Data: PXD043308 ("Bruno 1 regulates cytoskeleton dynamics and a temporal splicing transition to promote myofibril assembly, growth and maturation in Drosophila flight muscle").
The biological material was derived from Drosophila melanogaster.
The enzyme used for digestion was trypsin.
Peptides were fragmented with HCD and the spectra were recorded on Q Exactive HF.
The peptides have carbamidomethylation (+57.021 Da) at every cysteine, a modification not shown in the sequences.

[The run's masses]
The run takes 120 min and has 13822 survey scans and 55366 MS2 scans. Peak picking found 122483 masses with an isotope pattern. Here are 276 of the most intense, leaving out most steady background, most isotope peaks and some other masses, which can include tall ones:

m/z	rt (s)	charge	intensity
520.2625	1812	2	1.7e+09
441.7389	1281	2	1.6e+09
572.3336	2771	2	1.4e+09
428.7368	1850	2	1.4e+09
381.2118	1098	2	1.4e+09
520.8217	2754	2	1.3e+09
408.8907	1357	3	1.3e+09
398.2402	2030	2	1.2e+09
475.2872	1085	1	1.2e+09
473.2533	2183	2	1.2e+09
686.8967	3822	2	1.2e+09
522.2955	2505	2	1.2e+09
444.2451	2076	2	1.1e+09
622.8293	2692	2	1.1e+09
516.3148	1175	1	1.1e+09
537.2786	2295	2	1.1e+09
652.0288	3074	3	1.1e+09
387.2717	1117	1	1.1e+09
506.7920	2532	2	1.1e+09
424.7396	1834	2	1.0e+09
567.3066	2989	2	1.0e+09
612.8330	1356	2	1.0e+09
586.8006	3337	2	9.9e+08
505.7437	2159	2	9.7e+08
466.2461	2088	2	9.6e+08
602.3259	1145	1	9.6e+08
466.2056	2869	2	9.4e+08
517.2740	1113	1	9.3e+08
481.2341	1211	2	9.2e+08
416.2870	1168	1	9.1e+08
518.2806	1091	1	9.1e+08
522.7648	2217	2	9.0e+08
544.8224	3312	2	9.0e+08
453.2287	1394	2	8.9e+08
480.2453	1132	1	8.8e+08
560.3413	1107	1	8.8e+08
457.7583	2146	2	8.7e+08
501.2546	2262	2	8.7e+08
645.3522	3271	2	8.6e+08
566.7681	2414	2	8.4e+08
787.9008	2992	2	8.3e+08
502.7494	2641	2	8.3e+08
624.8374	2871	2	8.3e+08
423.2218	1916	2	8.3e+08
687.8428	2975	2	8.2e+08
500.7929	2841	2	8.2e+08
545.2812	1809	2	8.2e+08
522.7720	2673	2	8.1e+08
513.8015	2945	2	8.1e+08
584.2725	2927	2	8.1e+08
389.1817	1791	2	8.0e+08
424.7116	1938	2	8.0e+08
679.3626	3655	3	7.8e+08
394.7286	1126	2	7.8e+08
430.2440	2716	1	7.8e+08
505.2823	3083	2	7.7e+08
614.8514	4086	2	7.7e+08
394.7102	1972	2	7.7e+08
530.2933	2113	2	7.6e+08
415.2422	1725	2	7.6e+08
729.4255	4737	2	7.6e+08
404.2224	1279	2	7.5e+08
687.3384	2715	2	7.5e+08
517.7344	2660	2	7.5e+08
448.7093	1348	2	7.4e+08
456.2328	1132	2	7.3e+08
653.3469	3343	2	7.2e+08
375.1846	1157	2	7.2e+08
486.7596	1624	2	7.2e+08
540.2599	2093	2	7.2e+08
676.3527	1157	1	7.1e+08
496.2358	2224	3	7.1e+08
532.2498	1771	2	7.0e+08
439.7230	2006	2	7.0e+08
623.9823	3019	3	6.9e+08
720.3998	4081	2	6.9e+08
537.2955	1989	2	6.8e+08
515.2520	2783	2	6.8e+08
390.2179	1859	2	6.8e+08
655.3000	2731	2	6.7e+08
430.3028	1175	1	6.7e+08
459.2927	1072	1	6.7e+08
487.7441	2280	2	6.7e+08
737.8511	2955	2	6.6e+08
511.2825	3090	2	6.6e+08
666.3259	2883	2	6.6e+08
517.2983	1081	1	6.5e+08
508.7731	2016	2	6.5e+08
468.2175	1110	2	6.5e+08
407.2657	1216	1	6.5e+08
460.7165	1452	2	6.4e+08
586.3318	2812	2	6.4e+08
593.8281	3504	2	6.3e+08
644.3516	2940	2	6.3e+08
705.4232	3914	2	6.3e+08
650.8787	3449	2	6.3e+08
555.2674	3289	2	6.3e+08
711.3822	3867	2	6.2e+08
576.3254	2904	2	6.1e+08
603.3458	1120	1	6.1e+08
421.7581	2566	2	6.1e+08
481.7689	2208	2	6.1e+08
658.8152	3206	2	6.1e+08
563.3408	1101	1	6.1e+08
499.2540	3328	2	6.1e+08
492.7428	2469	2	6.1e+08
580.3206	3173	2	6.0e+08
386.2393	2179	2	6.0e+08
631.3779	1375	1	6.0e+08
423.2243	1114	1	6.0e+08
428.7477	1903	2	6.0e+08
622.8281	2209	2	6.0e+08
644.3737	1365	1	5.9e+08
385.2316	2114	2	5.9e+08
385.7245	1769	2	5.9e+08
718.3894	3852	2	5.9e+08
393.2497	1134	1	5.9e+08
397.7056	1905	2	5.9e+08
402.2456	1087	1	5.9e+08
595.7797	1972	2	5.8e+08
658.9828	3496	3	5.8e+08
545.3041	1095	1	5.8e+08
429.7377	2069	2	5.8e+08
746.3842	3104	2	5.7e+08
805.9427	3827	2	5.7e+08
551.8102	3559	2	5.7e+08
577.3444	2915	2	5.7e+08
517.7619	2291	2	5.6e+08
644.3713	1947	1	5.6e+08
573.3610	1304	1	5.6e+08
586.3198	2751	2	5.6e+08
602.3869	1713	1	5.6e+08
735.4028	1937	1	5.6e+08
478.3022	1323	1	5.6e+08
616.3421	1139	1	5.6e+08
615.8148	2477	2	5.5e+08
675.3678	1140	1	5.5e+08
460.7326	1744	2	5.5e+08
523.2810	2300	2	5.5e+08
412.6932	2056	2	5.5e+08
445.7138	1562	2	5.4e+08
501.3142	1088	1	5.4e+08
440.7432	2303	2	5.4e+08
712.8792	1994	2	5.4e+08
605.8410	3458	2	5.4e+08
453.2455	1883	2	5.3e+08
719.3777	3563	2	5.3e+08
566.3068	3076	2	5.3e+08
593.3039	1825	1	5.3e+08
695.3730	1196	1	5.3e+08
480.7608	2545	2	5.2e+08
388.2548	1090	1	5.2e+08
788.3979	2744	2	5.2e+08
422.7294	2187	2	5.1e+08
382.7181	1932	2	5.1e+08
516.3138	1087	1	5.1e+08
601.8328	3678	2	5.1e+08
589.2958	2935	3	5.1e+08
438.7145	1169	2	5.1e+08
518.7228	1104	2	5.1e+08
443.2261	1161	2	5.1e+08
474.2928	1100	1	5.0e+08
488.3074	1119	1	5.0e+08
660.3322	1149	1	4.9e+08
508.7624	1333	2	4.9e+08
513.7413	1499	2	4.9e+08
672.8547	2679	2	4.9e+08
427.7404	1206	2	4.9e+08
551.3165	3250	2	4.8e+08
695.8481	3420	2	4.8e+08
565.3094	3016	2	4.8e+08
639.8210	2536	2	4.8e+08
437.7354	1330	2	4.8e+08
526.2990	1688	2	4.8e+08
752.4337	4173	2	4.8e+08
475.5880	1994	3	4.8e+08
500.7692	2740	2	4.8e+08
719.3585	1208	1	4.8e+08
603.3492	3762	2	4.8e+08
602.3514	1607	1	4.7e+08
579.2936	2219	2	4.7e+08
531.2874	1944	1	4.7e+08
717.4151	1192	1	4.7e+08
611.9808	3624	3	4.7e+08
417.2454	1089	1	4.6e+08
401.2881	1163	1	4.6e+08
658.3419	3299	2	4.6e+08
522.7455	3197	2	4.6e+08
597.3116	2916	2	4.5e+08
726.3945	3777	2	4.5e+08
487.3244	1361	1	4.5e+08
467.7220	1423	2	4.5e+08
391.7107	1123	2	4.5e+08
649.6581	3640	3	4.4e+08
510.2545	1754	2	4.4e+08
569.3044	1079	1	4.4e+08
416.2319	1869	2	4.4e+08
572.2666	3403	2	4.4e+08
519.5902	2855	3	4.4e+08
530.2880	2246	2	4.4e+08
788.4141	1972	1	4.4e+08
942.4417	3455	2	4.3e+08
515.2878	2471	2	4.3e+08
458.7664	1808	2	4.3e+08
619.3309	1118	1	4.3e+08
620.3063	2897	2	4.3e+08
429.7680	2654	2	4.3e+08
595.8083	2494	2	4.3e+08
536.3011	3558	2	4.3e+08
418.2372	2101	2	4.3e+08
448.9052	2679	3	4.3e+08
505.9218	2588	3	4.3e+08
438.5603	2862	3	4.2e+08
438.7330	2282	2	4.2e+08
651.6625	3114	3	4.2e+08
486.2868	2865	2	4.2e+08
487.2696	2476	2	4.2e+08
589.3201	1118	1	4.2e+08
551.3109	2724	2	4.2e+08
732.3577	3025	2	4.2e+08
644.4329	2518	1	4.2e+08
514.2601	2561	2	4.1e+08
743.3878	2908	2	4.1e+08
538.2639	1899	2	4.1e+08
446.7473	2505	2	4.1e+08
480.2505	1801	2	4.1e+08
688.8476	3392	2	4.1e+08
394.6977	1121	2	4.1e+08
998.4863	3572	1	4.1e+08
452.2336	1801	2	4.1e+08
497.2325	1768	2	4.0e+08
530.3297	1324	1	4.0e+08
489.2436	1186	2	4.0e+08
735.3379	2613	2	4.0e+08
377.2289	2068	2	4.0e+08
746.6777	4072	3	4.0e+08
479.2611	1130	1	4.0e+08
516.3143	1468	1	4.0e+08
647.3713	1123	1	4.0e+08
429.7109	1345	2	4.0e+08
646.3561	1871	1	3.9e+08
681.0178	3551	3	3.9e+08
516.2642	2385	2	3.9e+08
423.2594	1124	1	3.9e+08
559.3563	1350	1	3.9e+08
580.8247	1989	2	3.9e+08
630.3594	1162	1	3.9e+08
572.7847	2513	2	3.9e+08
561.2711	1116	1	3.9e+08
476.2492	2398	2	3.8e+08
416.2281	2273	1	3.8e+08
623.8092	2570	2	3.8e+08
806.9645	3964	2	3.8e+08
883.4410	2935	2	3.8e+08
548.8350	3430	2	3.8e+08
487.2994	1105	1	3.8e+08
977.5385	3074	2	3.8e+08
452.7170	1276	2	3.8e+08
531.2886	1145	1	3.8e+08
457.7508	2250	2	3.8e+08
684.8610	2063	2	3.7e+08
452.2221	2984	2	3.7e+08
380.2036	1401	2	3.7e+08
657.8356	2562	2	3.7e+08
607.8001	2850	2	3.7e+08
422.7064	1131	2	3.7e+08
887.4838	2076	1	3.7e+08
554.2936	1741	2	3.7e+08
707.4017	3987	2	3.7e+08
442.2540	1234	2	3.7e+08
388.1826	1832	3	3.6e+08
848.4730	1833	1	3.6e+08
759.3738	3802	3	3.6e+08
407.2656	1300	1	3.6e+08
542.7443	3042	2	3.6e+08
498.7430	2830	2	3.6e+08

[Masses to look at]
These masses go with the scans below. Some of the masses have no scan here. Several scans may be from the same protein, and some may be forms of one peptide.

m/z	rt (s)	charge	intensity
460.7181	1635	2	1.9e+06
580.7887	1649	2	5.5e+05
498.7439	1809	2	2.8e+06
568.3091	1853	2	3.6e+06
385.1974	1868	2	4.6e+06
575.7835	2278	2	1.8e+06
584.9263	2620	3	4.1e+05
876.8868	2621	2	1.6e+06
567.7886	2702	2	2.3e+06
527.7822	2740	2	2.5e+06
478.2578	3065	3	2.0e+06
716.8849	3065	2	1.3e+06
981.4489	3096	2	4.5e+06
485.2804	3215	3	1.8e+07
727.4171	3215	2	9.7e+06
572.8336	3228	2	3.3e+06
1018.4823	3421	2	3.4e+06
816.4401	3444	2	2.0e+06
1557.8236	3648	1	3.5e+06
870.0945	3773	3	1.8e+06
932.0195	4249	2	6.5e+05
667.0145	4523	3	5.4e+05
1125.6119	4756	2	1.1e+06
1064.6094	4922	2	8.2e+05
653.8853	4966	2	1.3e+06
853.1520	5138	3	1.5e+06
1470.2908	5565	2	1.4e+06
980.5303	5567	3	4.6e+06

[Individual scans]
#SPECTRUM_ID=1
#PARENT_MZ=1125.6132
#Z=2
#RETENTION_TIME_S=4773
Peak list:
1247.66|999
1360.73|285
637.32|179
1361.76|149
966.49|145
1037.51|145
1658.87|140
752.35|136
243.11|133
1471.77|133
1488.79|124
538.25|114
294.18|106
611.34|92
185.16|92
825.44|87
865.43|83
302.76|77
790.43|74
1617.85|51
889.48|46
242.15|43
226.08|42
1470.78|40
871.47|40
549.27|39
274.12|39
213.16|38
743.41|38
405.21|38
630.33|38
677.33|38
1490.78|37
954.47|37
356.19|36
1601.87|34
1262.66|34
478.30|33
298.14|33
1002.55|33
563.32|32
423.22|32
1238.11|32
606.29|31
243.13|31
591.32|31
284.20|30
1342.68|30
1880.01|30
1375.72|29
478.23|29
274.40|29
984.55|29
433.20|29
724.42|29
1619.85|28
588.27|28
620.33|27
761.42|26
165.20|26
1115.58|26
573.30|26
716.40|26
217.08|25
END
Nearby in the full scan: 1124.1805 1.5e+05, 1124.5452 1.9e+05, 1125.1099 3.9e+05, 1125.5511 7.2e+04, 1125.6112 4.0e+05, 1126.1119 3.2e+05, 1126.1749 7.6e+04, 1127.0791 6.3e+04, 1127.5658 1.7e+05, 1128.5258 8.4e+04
Candidate: LVASGYGLQLPLATLDVDEFK selected as M+1 - 0.99
Fragment matches:
185.16 → a2
213.16 → b2
242.15 → int LQ
284.20 → b3
294.18 → y2
405.21 → y3-H2O
423.22 → y3
538.25 → y4
563.32 → a6
573.30 → b6-H2O
591.32 → b6
611.34 → int PLATLD
630.33 → b7-H2O
637.32 → y5
743.41 → b8-H2O
752.35 → y6
761.42 → b8
865.43 → y7
871.47 → b9-H2O
889.48 → b9
966.49 → y8
984.55 → b10-H2O
1002.55 → b10
1037.51 → y9
1247.66 → y11
1360.73 → y12
1470.78 → y13-H2O
1471.77 → y13-NH3
1488.79 → y13
1601.87 → y14

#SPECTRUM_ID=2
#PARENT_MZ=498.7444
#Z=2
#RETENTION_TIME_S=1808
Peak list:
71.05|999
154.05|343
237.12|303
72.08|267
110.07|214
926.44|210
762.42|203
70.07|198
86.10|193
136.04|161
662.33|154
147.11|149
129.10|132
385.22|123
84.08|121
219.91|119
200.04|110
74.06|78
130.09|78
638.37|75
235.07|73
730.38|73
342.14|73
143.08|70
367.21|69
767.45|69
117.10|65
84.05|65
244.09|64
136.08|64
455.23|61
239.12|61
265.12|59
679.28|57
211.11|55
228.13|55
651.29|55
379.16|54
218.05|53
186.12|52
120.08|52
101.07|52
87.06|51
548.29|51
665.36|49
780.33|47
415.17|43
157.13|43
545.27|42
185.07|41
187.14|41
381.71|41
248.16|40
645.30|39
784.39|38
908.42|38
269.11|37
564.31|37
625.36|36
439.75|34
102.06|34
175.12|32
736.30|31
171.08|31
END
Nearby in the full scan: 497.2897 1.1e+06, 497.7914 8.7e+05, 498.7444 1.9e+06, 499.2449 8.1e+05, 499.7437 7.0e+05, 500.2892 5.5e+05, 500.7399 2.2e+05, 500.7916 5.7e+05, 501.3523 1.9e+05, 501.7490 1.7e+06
Candidate: SM[+15.9949]PTFAQAK - 0.99
Fragment matches:
70.07 → Imm-P
74.06 → Imm-T
84.05 → Imm-Q-NH3
84.08 → Imm-K-NH3
101.07 → Imm-Q
120.08 → Imm-F
129.10 → y1-H2O
130.09 → y1-NH3
147.11 → y1
171.08 → b2-CH4SO
235.07 → b2
381.71 → y7(2+)
455.23 → y8(2+)
564.31 → y5
651.29 → b6
665.36 → y6
762.42 → y7

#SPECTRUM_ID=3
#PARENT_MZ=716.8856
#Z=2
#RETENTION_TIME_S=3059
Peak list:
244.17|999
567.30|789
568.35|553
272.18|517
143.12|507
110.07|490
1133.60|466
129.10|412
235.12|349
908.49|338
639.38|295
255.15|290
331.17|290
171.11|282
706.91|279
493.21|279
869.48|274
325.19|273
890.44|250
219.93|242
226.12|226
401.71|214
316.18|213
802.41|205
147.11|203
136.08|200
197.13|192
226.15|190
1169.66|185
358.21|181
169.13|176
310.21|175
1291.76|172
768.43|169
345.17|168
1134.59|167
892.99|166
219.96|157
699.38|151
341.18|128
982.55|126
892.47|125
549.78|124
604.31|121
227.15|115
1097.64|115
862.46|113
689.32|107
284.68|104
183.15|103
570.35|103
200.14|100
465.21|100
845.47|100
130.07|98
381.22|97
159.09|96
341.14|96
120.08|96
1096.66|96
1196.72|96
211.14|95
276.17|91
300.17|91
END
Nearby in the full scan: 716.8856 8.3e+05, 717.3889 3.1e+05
Candidate: WLPQDDILAHPK - 0.90
Fragment matches:
110.07 → Imm-H
129.10 → y1-H2O
147.11 → y1
159.09 → Imm-W
226.15 → y2-H2O
244.17 → y2
272.18 → a2
300.17 → b2
341.14 → int PQD
381.22 → y3
567.30 → y10(2+)
908.49 → y8
1133.60 → y10

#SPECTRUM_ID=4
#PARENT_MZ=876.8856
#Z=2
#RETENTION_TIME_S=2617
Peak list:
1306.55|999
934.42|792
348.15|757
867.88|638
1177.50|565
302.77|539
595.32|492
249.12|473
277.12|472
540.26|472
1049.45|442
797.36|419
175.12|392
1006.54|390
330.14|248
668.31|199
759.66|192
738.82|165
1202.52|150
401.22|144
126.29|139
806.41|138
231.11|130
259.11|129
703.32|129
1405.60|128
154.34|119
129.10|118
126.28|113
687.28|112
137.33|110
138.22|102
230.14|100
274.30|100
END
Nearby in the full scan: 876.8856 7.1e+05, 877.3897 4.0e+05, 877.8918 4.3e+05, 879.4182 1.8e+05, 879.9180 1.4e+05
Candidate: EFAVEQDHEQAM[+15.9949]FR - 0.99
Fragment matches:
175.12 → y1
249.12 → a2
259.11 → b2-H2O
277.12 → b2
330.14 → b3-H2O
348.15 → b3
540.26 → y4
668.31 → y5
703.32 → y11(2+)
738.82 → y12(2+)
797.36 → y6
867.88 → precursor-H2O(2+)
934.42 → y7
1049.45 → y8
1177.50 → y9
1306.55 → y10
1405.60 → y11

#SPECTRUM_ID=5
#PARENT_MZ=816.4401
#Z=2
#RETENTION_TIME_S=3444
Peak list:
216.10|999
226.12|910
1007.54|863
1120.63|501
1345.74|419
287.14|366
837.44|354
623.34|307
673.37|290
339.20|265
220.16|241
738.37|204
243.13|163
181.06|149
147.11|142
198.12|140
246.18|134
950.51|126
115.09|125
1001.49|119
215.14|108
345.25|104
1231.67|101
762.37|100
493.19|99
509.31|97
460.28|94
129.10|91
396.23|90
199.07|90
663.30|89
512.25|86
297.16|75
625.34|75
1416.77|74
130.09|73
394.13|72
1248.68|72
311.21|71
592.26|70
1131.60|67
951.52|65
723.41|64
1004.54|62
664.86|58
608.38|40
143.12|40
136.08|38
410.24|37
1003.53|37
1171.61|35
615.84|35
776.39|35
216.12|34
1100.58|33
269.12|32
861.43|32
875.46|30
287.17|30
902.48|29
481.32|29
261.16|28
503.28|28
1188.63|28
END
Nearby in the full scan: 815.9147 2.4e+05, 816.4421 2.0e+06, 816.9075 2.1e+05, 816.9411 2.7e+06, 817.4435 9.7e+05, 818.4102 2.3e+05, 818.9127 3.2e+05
Candidate: SQAPQIGIVDYDVVK - 0.99
Fragment matches:
129.10 → y1-H2O
130.09 → y1-NH3
136.08 → Imm-Y
147.11 → y1
198.12 → int PQ-CO
199.07 → b2-NH3
216.10 → b2
226.12 → int PQ
246.18 → y2
269.12 → b3-H2O
287.14 → b3
297.16 → int QAP
339.20 → int PQI
345.25 → y3
394.13 → int DYD
396.23 → int PQIG
410.24 → int APQI
460.28 → y4
493.19 → int VDYD
509.31 → int PQIGI
512.25 → b5
608.38 → int PQIGIV
615.84 → y11-H2O(2+)
623.34 → y5
625.34 → b6
664.86 → y12-NH3(2+)
673.37 → y12(2+)
738.37 → y6
837.44 → y7
1007.54 → y9
1120.63 → y10
1231.67 → y11-NH3
1248.68 → y11
1345.74 → y12
1416.77 → y13

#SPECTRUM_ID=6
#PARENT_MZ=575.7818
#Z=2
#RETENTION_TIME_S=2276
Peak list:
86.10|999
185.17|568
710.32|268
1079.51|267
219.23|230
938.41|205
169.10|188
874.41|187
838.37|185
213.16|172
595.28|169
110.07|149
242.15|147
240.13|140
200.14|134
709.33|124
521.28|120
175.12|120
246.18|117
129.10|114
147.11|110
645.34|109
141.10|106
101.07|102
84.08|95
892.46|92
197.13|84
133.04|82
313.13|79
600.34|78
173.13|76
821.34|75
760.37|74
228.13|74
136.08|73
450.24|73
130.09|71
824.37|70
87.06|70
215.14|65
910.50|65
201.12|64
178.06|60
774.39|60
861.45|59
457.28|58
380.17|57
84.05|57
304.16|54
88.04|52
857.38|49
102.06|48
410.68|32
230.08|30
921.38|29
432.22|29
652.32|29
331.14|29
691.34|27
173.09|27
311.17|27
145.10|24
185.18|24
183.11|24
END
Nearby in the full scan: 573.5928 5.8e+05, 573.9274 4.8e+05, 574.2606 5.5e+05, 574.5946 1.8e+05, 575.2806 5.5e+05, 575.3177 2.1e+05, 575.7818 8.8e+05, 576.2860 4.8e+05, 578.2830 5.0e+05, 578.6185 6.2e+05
Candidate: VLNDGMAGM[+15.9949]VK - 0.99
Fragment matches:
84.08 → Imm-K-NH3
86.10 → Imm-L/I
87.06 → Imm-N
88.04 → Imm-D
129.10 → y1-H2O
130.09 → y1-NH3
147.11 → y1
185.17 → a2
213.16 → b2
246.18 → y2
450.24 → y4
457.28 → y5-CH4SO
521.28 → y5
645.34 → y7-CH4SO
652.32 → y6
709.33 → y7
760.37 → y8-CH4SO
824.37 → y8
874.41 → y9-CH4SO
921.38 → y9-NH3
938.41 → y9

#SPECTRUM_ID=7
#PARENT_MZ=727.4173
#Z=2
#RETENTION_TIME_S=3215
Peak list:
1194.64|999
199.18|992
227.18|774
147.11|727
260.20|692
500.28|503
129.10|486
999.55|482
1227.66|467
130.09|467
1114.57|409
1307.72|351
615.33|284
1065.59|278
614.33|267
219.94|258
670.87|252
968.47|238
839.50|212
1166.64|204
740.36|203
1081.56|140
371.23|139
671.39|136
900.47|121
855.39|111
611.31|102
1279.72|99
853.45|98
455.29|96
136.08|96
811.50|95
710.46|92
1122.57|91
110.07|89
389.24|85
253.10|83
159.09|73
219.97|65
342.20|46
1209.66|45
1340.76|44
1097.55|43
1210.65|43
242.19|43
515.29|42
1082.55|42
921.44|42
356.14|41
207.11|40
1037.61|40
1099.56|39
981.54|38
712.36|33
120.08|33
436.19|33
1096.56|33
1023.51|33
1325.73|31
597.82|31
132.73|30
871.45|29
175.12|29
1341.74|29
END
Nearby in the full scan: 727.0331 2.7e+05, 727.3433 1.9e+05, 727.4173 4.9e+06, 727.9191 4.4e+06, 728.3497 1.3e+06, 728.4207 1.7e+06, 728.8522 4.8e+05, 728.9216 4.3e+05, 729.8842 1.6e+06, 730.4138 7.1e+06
Candidate: LLIDVREPEELK - 0.99
Fragment matches:
129.10 → y1-H2O
130.09 → y1-NH3
147.11 → y1
199.18 → a2
227.18 → b2
242.19 → y2-H2O
260.20 → y2
342.20 → int LID
356.14 → int EPE
371.23 → y3-H2O
389.24 → y3
455.29 → b4
500.28 → y8(2+)
597.82 → b10(2+)
614.33 → y10(2+)
615.33 → y5
670.87 → y11(2+)
710.46 → b6
811.50 → a7
839.50 → b7
900.47 → y7
981.54 → y8-H2O
999.55 → y8
1065.59 → b9
1096.56 → y9-H2O
1097.55 → y9-NH3
1114.57 → y9
1166.64 → a10
1194.64 → b10
1227.66 → y10
1279.72 → a11
1307.72 → b11

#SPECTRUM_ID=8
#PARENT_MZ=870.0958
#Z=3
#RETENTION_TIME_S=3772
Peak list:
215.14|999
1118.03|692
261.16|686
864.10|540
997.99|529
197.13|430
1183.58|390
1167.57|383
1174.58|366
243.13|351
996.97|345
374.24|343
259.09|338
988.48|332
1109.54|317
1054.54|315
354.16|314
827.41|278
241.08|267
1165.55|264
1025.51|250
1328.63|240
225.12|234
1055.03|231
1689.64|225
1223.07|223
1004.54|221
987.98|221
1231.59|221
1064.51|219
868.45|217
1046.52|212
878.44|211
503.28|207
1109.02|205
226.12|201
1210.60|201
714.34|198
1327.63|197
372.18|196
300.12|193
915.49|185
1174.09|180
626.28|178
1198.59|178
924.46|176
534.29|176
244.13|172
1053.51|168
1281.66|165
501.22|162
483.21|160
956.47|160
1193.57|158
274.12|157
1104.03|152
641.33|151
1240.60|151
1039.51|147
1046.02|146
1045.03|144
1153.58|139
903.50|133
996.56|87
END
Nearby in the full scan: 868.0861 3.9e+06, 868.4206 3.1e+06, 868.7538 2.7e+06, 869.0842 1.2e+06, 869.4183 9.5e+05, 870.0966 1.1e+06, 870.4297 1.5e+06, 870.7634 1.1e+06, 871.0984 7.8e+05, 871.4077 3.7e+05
Candidate: LDGREPVTPSDIYTWNMVTGTQK - 0.90
Fragment matches:
534.29 → y5
864.10 → precursor-H2O(3+)
868.45 → b8
878.44 → y8
1046.52 → y9-H2O
1064.51 → y9
1153.58 → y20-NH3(2+)
1165.55 → y10
1167.57 → b11
1223.07 → b22-NH3(2+)
1231.59 → b22(2+)
1328.63 → y11

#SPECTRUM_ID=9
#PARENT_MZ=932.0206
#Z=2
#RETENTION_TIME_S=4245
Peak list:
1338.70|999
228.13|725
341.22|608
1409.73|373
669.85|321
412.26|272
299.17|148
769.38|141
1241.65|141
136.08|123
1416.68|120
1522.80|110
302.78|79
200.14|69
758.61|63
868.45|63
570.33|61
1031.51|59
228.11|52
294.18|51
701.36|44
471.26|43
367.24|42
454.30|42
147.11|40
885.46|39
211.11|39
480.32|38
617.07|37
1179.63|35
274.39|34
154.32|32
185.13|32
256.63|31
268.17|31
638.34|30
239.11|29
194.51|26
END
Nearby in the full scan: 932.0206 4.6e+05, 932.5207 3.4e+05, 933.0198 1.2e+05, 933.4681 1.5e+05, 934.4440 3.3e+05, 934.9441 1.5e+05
Candidate: INLIAPPLYVMTTSTTK - 0.99
Fragment matches:
136.08 → Imm-Y
147.11 → y1
185.13 → int IA
200.14 → a2
211.11 → b2-NH3
228.13 → b2
341.22 → b3
412.26 → int NLIA
454.30 → b4
471.26 → int PPLY
570.33 → int PPLYV
638.34 → y6
669.85 → y12(2+)
769.38 → y7
868.45 → y8
1031.51 → y9
1241.65 → y11
1338.70 → y12
1409.73 → y13

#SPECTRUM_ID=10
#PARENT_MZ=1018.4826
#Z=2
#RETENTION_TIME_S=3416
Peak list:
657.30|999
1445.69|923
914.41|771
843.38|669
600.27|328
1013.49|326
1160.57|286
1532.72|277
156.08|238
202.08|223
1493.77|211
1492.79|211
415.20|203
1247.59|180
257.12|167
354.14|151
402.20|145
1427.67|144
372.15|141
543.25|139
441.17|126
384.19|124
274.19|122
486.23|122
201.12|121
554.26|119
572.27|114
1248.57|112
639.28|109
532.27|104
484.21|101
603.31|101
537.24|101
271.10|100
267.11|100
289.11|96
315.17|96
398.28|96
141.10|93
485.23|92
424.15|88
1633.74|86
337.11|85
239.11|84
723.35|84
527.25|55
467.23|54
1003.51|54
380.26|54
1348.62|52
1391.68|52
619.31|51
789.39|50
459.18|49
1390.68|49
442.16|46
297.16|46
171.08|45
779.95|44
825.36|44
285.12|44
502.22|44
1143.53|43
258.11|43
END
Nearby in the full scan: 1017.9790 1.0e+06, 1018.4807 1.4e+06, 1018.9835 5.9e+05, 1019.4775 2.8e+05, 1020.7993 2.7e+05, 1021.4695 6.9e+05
Candidate: no confident match

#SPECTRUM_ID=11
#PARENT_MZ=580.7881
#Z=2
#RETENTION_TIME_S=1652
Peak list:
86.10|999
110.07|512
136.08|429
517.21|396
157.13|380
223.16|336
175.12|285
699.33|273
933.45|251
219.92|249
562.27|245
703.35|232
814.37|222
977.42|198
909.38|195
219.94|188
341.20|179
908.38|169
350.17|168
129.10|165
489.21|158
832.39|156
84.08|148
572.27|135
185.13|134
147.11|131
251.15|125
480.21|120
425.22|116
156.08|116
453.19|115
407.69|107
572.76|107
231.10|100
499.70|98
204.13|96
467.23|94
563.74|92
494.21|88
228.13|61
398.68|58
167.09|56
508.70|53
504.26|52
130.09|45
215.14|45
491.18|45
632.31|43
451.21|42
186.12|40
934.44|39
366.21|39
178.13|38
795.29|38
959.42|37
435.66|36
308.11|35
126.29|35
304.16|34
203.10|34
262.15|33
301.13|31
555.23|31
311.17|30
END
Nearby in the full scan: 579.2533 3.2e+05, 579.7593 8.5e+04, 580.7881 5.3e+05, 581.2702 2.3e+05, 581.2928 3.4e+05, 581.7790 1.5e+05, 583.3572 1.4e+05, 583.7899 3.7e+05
Candidate: GGITEAQYHGK - 0.50; GGLTEAQYHGK - 0.50
These differ only by I and L, which have the same mass.
Fragment matches, taking the likeliest candidate:
84.08 → Imm-K-NH3
86.10 → Imm-L/I
110.07 → Imm-H
129.10 → y1-H2O
130.09 → y1-NH3
136.08 → Imm-Y
147.11 → y1
186.12 → y2-H2O
204.13 → y2
228.13 → b3
311.17 → b4-H2O
341.20 → y3
467.23 → y8(2+)
504.26 → y4
572.27 → precursor-NH3(2+)
632.31 → y5
703.35 → y6
832.39 → y7
933.45 → y8

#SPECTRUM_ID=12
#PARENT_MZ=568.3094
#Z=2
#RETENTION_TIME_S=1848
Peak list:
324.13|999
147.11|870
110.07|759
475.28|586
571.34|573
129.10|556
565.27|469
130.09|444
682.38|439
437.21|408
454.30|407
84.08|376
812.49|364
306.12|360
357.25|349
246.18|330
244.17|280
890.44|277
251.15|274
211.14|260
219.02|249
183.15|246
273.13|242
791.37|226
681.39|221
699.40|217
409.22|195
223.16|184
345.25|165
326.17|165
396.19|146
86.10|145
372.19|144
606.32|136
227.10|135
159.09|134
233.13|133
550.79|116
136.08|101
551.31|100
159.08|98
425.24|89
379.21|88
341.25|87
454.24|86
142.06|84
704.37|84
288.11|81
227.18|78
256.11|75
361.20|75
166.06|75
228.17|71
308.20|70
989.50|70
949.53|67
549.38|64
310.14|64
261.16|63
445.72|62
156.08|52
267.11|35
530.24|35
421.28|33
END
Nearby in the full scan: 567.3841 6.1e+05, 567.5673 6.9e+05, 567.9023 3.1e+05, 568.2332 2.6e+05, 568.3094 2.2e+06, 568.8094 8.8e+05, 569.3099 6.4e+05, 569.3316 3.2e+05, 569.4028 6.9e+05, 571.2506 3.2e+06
Candidate: GEHIQPEVVK - 0.99
Fragment matches:
84.08 → Imm-K-NH3
86.10 → Imm-L/I
110.07 → Imm-H
129.10 → y1-H2O
130.09 → y1-NH3
147.11 → y1
159.08 → a2
223.16 → int HI-CO
227.10 → int PE
228.17 → y2-H2O
246.18 → y2
251.15 → int HI
267.11 → int EH
306.12 → b3-H2O
324.13 → b3
326.17 → int PEV
345.25 → y3
379.21 → int HIQ
396.19 → b7(2+)
409.22 → a4
425.24 → int PEVV
437.21 → b4
445.72 → b8(2+)
475.28 → y8(2+)
565.27 → b5
571.34 → y5
681.39 → y6-H2O
682.38 → y6-NH3
699.40 → y6
791.37 → b7
812.49 → y7
890.44 → b8
989.50 → b9

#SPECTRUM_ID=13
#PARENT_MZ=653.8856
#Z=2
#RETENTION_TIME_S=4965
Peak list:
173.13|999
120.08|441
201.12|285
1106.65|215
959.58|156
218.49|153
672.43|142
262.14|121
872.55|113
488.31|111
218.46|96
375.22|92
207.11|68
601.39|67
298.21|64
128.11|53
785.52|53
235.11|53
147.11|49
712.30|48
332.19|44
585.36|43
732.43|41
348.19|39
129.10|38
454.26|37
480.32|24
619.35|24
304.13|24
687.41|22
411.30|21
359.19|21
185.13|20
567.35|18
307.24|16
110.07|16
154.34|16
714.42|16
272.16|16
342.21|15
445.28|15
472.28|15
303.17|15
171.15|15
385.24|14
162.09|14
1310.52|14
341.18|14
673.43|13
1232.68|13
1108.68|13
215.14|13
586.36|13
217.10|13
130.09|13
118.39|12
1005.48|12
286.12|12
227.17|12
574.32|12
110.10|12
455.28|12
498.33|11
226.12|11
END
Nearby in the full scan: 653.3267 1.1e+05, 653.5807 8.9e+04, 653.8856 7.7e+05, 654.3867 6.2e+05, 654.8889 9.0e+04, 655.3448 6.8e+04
Candidate: SIFSSLALLIDK - 0.99
Fragment matches:
120.08 → Imm-F
129.10 → y1-H2O
130.09 → y1-NH3
147.11 → y1
173.13 → a2
185.13 → int LA
201.12 → b2
207.11 → int FS-CO
217.10 → int FS-H2O
227.17 → int LL
235.11 → int FS
262.14 → y2
272.16 → int SLA
298.21 → int LAL
348.19 → b3
359.19 → int SSLA
375.22 → y3
385.24 → int SLAL
411.30 → int LALL
455.28 → int LLID
488.31 → y4
601.39 → y5
672.43 → y6
785.52 → y7
872.55 → y8
959.58 → y9
1106.65 → y10

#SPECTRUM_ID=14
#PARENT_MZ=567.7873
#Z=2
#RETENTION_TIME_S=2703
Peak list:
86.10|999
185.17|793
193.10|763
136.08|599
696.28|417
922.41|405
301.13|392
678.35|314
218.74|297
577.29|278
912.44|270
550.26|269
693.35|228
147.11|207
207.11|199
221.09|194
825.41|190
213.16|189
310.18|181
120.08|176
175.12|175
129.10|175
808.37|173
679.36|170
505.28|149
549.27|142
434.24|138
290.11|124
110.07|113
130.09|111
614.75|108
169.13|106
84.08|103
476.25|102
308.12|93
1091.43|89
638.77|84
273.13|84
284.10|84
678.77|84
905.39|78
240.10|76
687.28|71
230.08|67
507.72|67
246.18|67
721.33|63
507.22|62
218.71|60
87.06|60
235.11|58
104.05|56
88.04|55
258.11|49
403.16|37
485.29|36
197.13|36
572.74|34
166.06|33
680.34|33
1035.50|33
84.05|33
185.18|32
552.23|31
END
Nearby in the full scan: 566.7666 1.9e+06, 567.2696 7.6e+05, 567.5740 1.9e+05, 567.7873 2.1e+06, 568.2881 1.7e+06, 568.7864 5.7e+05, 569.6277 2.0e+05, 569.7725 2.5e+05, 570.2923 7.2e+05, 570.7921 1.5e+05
Against scan 6, this peptide measures about 15.99 Da lighter. Shared peaks include scan 6's b2, y1 and y2. Moved by the same mass: that scan's y4 to 434.24, y5 to 505.28, y7 to 693.35, y8 to 808.37, y9 to 922.41.
Candidate: VLNDGMAGMVK - 0.99
Fragment matches:
84.08 → Imm-K-NH3
86.10 → Imm-L/I
87.06 → Imm-N
88.04 → Imm-D
104.05 → Imm-M
129.10 → y1-H2O
130.09 → y1-NH3
147.11 → y1
185.17 → a2
213.16 → b2
246.18 → y2
310.18 → b3-NH3
434.24 → y4
505.28 → y5
693.35 → y7
808.37 → y8
905.39 → y9-NH3
922.41 → y9
1035.50 → y10
Likely also present: GYSFTTTAER (2+, m/z 566.77): y1 175.12, b2 221.09, b3 308.12, y4 476.25, y5 577.29, y6 678.35, y7 825.41, y8 912.44

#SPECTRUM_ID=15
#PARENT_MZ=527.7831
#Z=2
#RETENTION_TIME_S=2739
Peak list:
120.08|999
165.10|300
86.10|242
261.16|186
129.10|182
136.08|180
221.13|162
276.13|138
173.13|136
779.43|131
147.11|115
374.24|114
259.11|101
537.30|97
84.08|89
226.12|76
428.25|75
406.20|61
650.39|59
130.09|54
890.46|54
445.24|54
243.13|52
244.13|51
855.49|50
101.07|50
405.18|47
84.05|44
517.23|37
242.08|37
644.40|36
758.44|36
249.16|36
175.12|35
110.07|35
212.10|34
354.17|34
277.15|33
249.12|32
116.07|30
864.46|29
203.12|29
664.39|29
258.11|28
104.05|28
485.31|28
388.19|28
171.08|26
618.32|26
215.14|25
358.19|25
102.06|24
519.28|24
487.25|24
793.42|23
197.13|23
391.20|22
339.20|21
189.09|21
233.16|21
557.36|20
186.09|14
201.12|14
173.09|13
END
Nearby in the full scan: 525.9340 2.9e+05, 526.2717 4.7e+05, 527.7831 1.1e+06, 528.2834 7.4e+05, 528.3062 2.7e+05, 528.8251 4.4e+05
Candidate: FQELYLNK - 0.99
Fragment matches:
84.05 → Imm-E-H2O
84.08 → Imm-K-NH3
86.10 → Imm-L/I
101.07 → Imm-Q
102.06 → Imm-E
120.08 → Imm-F
129.10 → y1-H2O
130.09 → y1-NH3
136.08 → Imm-Y
147.11 → y1
215.14 → int EL-CO
243.13 → int EL
244.13 → y2-NH3
249.16 → int LY-CO
258.11 → int QE
259.11 → b2-NH3
261.16 → y2
276.13 → b2
277.15 → int LY
374.24 → y3
388.19 → int ELY-H2O
391.20 → int YLN
405.18 → b3
406.20 → int ELY
445.24 → y7-H2O(2+)
519.28 → int ELYL
537.30 → y4
650.39 → y5
779.43 → y6
890.46 → y7-NH3

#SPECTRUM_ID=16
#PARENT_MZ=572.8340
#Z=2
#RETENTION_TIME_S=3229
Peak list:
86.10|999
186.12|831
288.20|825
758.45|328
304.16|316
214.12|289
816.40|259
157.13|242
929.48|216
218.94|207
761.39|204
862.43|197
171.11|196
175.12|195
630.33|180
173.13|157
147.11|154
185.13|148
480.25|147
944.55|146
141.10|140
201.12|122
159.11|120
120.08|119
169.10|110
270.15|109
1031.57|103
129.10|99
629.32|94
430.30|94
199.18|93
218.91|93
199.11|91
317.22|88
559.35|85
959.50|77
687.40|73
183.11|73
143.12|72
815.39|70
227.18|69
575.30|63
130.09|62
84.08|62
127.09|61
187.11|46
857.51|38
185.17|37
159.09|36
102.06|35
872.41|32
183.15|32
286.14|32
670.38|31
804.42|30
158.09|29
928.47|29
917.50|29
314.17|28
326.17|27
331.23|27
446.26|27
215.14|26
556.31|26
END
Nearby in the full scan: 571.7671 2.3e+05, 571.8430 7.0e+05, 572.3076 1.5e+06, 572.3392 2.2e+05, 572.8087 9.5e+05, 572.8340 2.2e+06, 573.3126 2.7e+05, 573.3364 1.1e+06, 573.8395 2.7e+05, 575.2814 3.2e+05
Candidate: LSSVAQELGLK - 0.99
Fragment matches:
84.08 → Imm-K-NH3
86.10 → Imm-L/I
102.06 → Imm-E
129.10 → y1-H2O
130.09 → y1-NH3
147.11 → y1
173.13 → a2
183.11 → b2-H2O
201.12 → b2
270.15 → b3-H2O
317.22 → y3
430.30 → y4
559.35 → y5
670.38 → y6-NH3
687.40 → y6
758.45 → y7
857.51 → y8
944.55 → y9
1031.57 → y10
Likely also present: LAPTWEDLAK (2+, m/z 572.30): b2 185.13, y3 331.23, y4 446.26, y5 575.30, y6 761.39, y7 862.43

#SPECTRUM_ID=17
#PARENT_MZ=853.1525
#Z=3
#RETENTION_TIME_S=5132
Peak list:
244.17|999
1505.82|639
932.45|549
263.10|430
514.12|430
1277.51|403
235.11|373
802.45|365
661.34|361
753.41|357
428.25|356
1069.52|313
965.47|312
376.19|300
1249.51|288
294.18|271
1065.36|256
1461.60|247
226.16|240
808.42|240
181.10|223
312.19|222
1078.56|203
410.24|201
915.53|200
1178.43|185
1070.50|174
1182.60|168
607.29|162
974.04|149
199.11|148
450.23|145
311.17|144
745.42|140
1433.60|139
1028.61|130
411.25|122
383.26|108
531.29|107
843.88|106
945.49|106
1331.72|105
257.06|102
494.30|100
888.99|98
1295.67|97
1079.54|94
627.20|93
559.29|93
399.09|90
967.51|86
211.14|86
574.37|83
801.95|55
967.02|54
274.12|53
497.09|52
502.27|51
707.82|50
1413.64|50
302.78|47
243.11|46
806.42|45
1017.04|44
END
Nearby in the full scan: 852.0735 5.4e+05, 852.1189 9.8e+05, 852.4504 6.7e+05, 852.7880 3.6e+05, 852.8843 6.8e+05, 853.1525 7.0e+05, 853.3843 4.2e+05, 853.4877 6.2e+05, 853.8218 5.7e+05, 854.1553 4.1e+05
Candidate: TVPTLVGLASIPLIIHPIDSMVDR - 0.90
Fragment matches:
294.18 → int PTL-H2O
312.19 → int PTL
383.26 → int LVGL
494.30 → b5-H2O
574.37 → int PLIIH
607.29 → y5
753.41 → y13(2+)
888.99 → y16(2+)
932.45 → y8
974.04 → y18(2+)
1069.52 → y9
1182.60 → y10
1295.67 → y11
1505.82 → y13

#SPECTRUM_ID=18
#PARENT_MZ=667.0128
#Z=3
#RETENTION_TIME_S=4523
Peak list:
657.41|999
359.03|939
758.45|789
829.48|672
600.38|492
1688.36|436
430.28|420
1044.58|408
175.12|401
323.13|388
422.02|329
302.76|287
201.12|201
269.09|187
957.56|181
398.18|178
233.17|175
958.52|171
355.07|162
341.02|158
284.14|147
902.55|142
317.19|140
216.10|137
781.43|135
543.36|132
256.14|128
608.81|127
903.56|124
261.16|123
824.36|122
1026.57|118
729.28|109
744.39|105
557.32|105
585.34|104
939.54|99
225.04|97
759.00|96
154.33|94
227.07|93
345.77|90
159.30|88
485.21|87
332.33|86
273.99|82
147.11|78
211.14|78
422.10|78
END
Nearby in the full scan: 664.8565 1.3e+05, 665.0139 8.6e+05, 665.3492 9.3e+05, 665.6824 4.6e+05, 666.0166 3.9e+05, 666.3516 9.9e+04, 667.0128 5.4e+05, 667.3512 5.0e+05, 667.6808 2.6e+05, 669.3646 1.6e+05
Candidate: EDPWNSIISGAATGGILAAR - 0.99
Fragment matches:
175.12 → y1
201.12 → int SI
216.10 → int SGA
227.07 → b2-H2O
256.14 → int PW-CO
284.14 → int PW
317.19 → y3
398.18 → int PWN
430.28 → y4
485.21 → int PWNS
543.36 → y5
600.38 → y6
657.41 → y7
729.28 → b6
758.45 → y8
824.36 → b7-H2O
829.48 → y9
939.54 → y11-H2O
1026.57 → y12-H2O
1044.58 → y12

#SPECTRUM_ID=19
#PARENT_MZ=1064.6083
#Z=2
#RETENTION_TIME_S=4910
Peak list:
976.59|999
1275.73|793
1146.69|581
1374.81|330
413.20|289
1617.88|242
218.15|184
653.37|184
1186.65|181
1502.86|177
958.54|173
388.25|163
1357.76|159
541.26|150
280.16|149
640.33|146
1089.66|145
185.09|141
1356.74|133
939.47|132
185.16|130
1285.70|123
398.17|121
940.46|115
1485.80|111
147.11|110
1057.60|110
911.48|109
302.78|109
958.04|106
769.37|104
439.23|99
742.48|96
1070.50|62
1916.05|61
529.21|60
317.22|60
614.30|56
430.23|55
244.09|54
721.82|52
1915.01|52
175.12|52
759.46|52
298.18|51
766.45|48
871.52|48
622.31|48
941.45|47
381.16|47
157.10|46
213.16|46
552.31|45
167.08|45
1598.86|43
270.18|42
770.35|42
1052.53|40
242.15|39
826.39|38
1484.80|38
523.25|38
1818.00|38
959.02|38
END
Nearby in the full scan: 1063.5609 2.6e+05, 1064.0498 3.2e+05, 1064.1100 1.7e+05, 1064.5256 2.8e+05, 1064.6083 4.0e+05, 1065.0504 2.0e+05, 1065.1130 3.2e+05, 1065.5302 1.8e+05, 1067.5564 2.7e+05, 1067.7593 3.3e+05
Candidate: LVPSIDQVEGLPLLTLYTR selected as M+1 - 0.99
Fragment matches:
157.10 → int PS-CO
167.08 → int PS-H2O
175.12 → y1
185.09 → int PS
185.16 → a2
213.16 → b2
244.09 → int DQ
280.16 → int PSI-H2O
298.18 → int PSI
413.20 → int PSID
439.23 → y3
541.26 → int PSIDQ
552.31 → y4
640.33 → int PSIDQV
653.37 → y5
766.45 → y6
958.04 → y17(2+)
958.54 → y17(2+) iso1
976.59 → y8
1089.66 → y9
1146.69 → y10
1275.73 → y11
1357.76 → y12-NH3
1374.81 → y12
1502.86 → y13
1617.88 → y14
1818.00 → y16

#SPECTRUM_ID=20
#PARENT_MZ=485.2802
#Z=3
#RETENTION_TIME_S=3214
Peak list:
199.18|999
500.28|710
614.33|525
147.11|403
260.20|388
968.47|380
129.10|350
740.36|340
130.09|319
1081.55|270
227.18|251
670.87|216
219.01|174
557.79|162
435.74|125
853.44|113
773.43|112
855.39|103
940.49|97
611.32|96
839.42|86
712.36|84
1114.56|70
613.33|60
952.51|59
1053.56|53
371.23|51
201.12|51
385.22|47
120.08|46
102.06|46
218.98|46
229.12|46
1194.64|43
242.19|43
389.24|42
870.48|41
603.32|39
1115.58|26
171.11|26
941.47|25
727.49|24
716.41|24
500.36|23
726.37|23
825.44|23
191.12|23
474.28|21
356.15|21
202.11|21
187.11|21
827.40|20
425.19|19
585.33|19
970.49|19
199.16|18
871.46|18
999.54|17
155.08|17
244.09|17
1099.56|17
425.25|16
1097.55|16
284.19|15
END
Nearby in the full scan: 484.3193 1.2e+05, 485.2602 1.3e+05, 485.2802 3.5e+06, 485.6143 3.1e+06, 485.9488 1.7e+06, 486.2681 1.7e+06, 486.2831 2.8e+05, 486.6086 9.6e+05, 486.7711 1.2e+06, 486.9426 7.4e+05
Same neutral mass as scan 7, at another charge and at about the same time. Shared peaks include that scan's y1, y2, y3, y8, y8(2+), y9, y10(2+) and y11(2+).
Candidate: LLIDVREPEELK - 0.99
Fragment matches:
102.06 → Imm-E
129.10 → y1-H2O
130.09 → y1-NH3
147.11 → y1
199.18 → a2
201.12 → int ID-CO
227.18 → b2
229.12 → int ID
242.19 → y2-H2O
260.20 → y2
356.15 → int EPE
371.23 → y3-H2O
385.22 → int VRE
389.24 → y3
500.28 → y8(2+)
557.79 → y9(2+)
614.33 → y10(2+)
670.87 → y11(2+)
726.37 → y6-H2O
999.54 → y8
1097.55 → y9-NH3
1114.56 → y9
1194.64 → b10
Likely also present: TPGLEIWR (2+, m/z 486.27): y3 474.28, y4 603.32, y5 716.41, y6 773.43, y7 870.48

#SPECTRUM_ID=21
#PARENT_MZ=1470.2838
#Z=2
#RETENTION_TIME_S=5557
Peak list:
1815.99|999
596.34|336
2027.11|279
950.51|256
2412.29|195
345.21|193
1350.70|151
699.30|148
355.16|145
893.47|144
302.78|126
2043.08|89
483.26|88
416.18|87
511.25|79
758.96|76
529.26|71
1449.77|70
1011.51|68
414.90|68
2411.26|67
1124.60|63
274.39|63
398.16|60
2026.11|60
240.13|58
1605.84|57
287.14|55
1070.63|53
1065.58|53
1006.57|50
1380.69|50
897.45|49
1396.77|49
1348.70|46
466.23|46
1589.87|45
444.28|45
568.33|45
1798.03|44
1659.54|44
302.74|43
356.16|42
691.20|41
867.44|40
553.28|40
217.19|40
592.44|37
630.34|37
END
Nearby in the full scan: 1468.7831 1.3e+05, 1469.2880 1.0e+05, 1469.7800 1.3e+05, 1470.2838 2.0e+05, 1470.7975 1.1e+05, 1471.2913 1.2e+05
Candidate: ETGQIPASINIPLGVVSQELAASEQLFK - 0.90
Fragment matches:
287.14 → int TGQ
398.16 → b4-H2O
416.18 → b4
483.26 → int PASIN
511.25 → b5-H2O
529.26 → b5
596.34 → int PASINI
893.47 → y8
897.45 → b9
1006.57 → y9
1011.51 → b10
1124.60 → b11
1350.70 → y12
1396.77 → y27-H2O(2+)
1449.77 → y13
1589.87 → b16
1605.84 → y15
1815.99 → y17
2026.11 → y19-NH3
2043.08 → y19

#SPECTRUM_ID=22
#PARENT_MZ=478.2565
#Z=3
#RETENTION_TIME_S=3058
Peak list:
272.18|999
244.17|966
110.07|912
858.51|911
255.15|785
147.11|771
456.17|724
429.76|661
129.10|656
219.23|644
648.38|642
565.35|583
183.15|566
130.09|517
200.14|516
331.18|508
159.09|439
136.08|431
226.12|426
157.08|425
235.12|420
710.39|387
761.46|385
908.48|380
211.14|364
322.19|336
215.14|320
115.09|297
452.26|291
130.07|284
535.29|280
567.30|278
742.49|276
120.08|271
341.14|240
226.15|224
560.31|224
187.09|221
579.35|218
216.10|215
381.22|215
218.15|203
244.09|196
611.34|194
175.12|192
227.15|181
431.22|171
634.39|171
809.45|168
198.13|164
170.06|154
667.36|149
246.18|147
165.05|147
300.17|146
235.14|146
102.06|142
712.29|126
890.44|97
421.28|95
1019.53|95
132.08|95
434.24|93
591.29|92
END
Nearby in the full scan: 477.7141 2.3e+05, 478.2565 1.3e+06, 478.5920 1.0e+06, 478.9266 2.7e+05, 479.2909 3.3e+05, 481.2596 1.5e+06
The same neutral mass as scan 3, in a different charge state and at about the same time. Recurring here: that scan's b2, y1, y2, y3, y8 and y10(2+).
Candidate: WLPQDDILAHPK - 0.99
Fragment matches:
110.07 → Imm-H
129.10 → y1-H2O
130.09 → y1-NH3
147.11 → y1
159.09 → Imm-W
226.15 → y2-H2O
244.17 → y2
272.18 → a2
300.17 → b2
322.19 → int LAH
341.14 → int PQD
381.22 → y3
452.26 → y4
456.17 → int PQDD
565.35 → y5
567.30 → y10(2+)
908.48 → y8

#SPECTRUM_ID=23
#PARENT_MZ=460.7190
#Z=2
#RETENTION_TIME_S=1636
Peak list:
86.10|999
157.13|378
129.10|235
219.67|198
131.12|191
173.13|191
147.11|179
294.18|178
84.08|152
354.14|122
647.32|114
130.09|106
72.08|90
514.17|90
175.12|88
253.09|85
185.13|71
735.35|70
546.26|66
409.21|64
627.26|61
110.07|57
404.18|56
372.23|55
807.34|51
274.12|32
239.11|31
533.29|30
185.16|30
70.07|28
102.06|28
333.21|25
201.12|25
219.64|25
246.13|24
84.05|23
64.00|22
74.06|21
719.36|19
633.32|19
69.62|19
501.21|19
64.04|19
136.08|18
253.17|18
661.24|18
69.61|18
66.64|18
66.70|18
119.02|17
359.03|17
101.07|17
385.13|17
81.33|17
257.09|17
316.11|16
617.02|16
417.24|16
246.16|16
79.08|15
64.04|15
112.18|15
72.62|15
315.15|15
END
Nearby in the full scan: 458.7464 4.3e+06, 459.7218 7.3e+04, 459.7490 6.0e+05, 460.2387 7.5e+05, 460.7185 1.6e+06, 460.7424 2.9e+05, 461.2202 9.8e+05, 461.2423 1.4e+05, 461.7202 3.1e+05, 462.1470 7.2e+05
Candidate: LCTHDFK - 0.99
Fragment matches:
74.06 → Imm-T
84.08 → Imm-K-NH3
86.10 → Imm-L/I
110.07 → Imm-H
129.10 → y1-H2O
130.09 → y1-NH3
147.11 → y1
239.11 → int TH
246.13 → a2
253.09 → int HD
274.12 → b2
294.18 → y2
315.15 → y5-H2O(2+)
354.14 → int THD
404.18 → y6(2+)
409.21 → y3
514.17 → int CTHD
546.26 → y4
627.26 → b5
647.32 → y5
807.34 → y6

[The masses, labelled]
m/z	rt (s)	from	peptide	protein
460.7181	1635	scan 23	LCTHDFK	AT20781p (Q8T427)
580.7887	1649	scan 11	GGITEAQYHGK (I or L uncertain)	a variant or close relative of Ugt37D1
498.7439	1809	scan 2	SM[+15.9949]PTFAQAK	Ugt37D1
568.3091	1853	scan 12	GEHIQPEVVK	Ugt37D1
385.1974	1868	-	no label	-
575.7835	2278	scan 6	VLNDGMAGM[+15.9949]VK	Ugt37D1
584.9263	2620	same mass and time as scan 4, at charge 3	EFAVEQDHEQAM[+15.9949]FR	AT20781p (Q8T427)
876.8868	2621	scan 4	EFAVEQDHEQAM[+15.9949]FR	AT20781p (Q8T427)
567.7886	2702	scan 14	VLNDGMAGMVK	Ugt37D1
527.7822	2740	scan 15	FQELYLNK	Ugt37D1
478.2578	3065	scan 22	WLPQDDILAHPK	Ugt37D1
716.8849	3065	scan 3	WLPQDDILAHPK	Ugt37D1
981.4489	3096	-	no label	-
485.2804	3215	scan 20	LLIDVREPEELK	Uncharacterized protein, isoform C (Q9VCD9)
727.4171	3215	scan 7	LLIDVREPEELK	Uncharacterized protein, isoform C (Q9VCD9)
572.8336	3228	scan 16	LSSVAQELGLK	AT20781p (Q8T427)
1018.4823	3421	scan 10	no label	-
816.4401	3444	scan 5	SQAPQIGIVDYDVVK	Uncharacterized protein, isoform C (Q9VCD9)
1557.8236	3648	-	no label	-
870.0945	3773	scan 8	LDGREPVTPSDIYTWNMVTGTQK	AT20781p (Q8T427)
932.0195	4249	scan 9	INLIAPPLYVMTTSTTK	eIF2alpha
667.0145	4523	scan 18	EDPWNSIISGAATGGILAAR	MIP28909p (E8NH43)
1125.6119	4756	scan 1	LVASGYGLQLPLATLDVDEFK selected as M+1	Ugt37D1
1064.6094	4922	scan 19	LVPSIDQVEGLPLLTLYTR selected as M+1	AT20781p (Q8T427)
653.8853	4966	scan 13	SIFSSLALLIDK	Ugt37D1
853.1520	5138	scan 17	TVPTLVGLASIPLIIHPIDSMVDR	bs13c01.y1
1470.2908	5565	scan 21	ETGQIPASINIPLGVVSQELAASEQLFK	Uncharacterized protein, isoform C (Q9VCD9)
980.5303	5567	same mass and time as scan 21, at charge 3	ETGQIPASINIPLGVVSQELAASEQLFK	Uncharacterized protein, isoform C (Q9VCD9)

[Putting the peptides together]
- Scans 1, 2, 3, 6, 11, 12, 13, 14, 15 and 22: 8 peptides of RE03785p (Ugt37D1, Q8SZD9) or of its close relatives.
- Scans 4, 8, 16, 19 and 23: 5 peptides of AT20781p (CG9147, Q8T427). These scans cover residues 90-100, 204-240, 255-261 and 301-319 of its 391 residues.
- Scans 5, 7, 20 and 21: 3 peptides of Uncharacterized protein, isoform C (BcDNA:RE30346, Q9VCD9). These scans cover residues 35-49 and 58-97 of its 154 residues.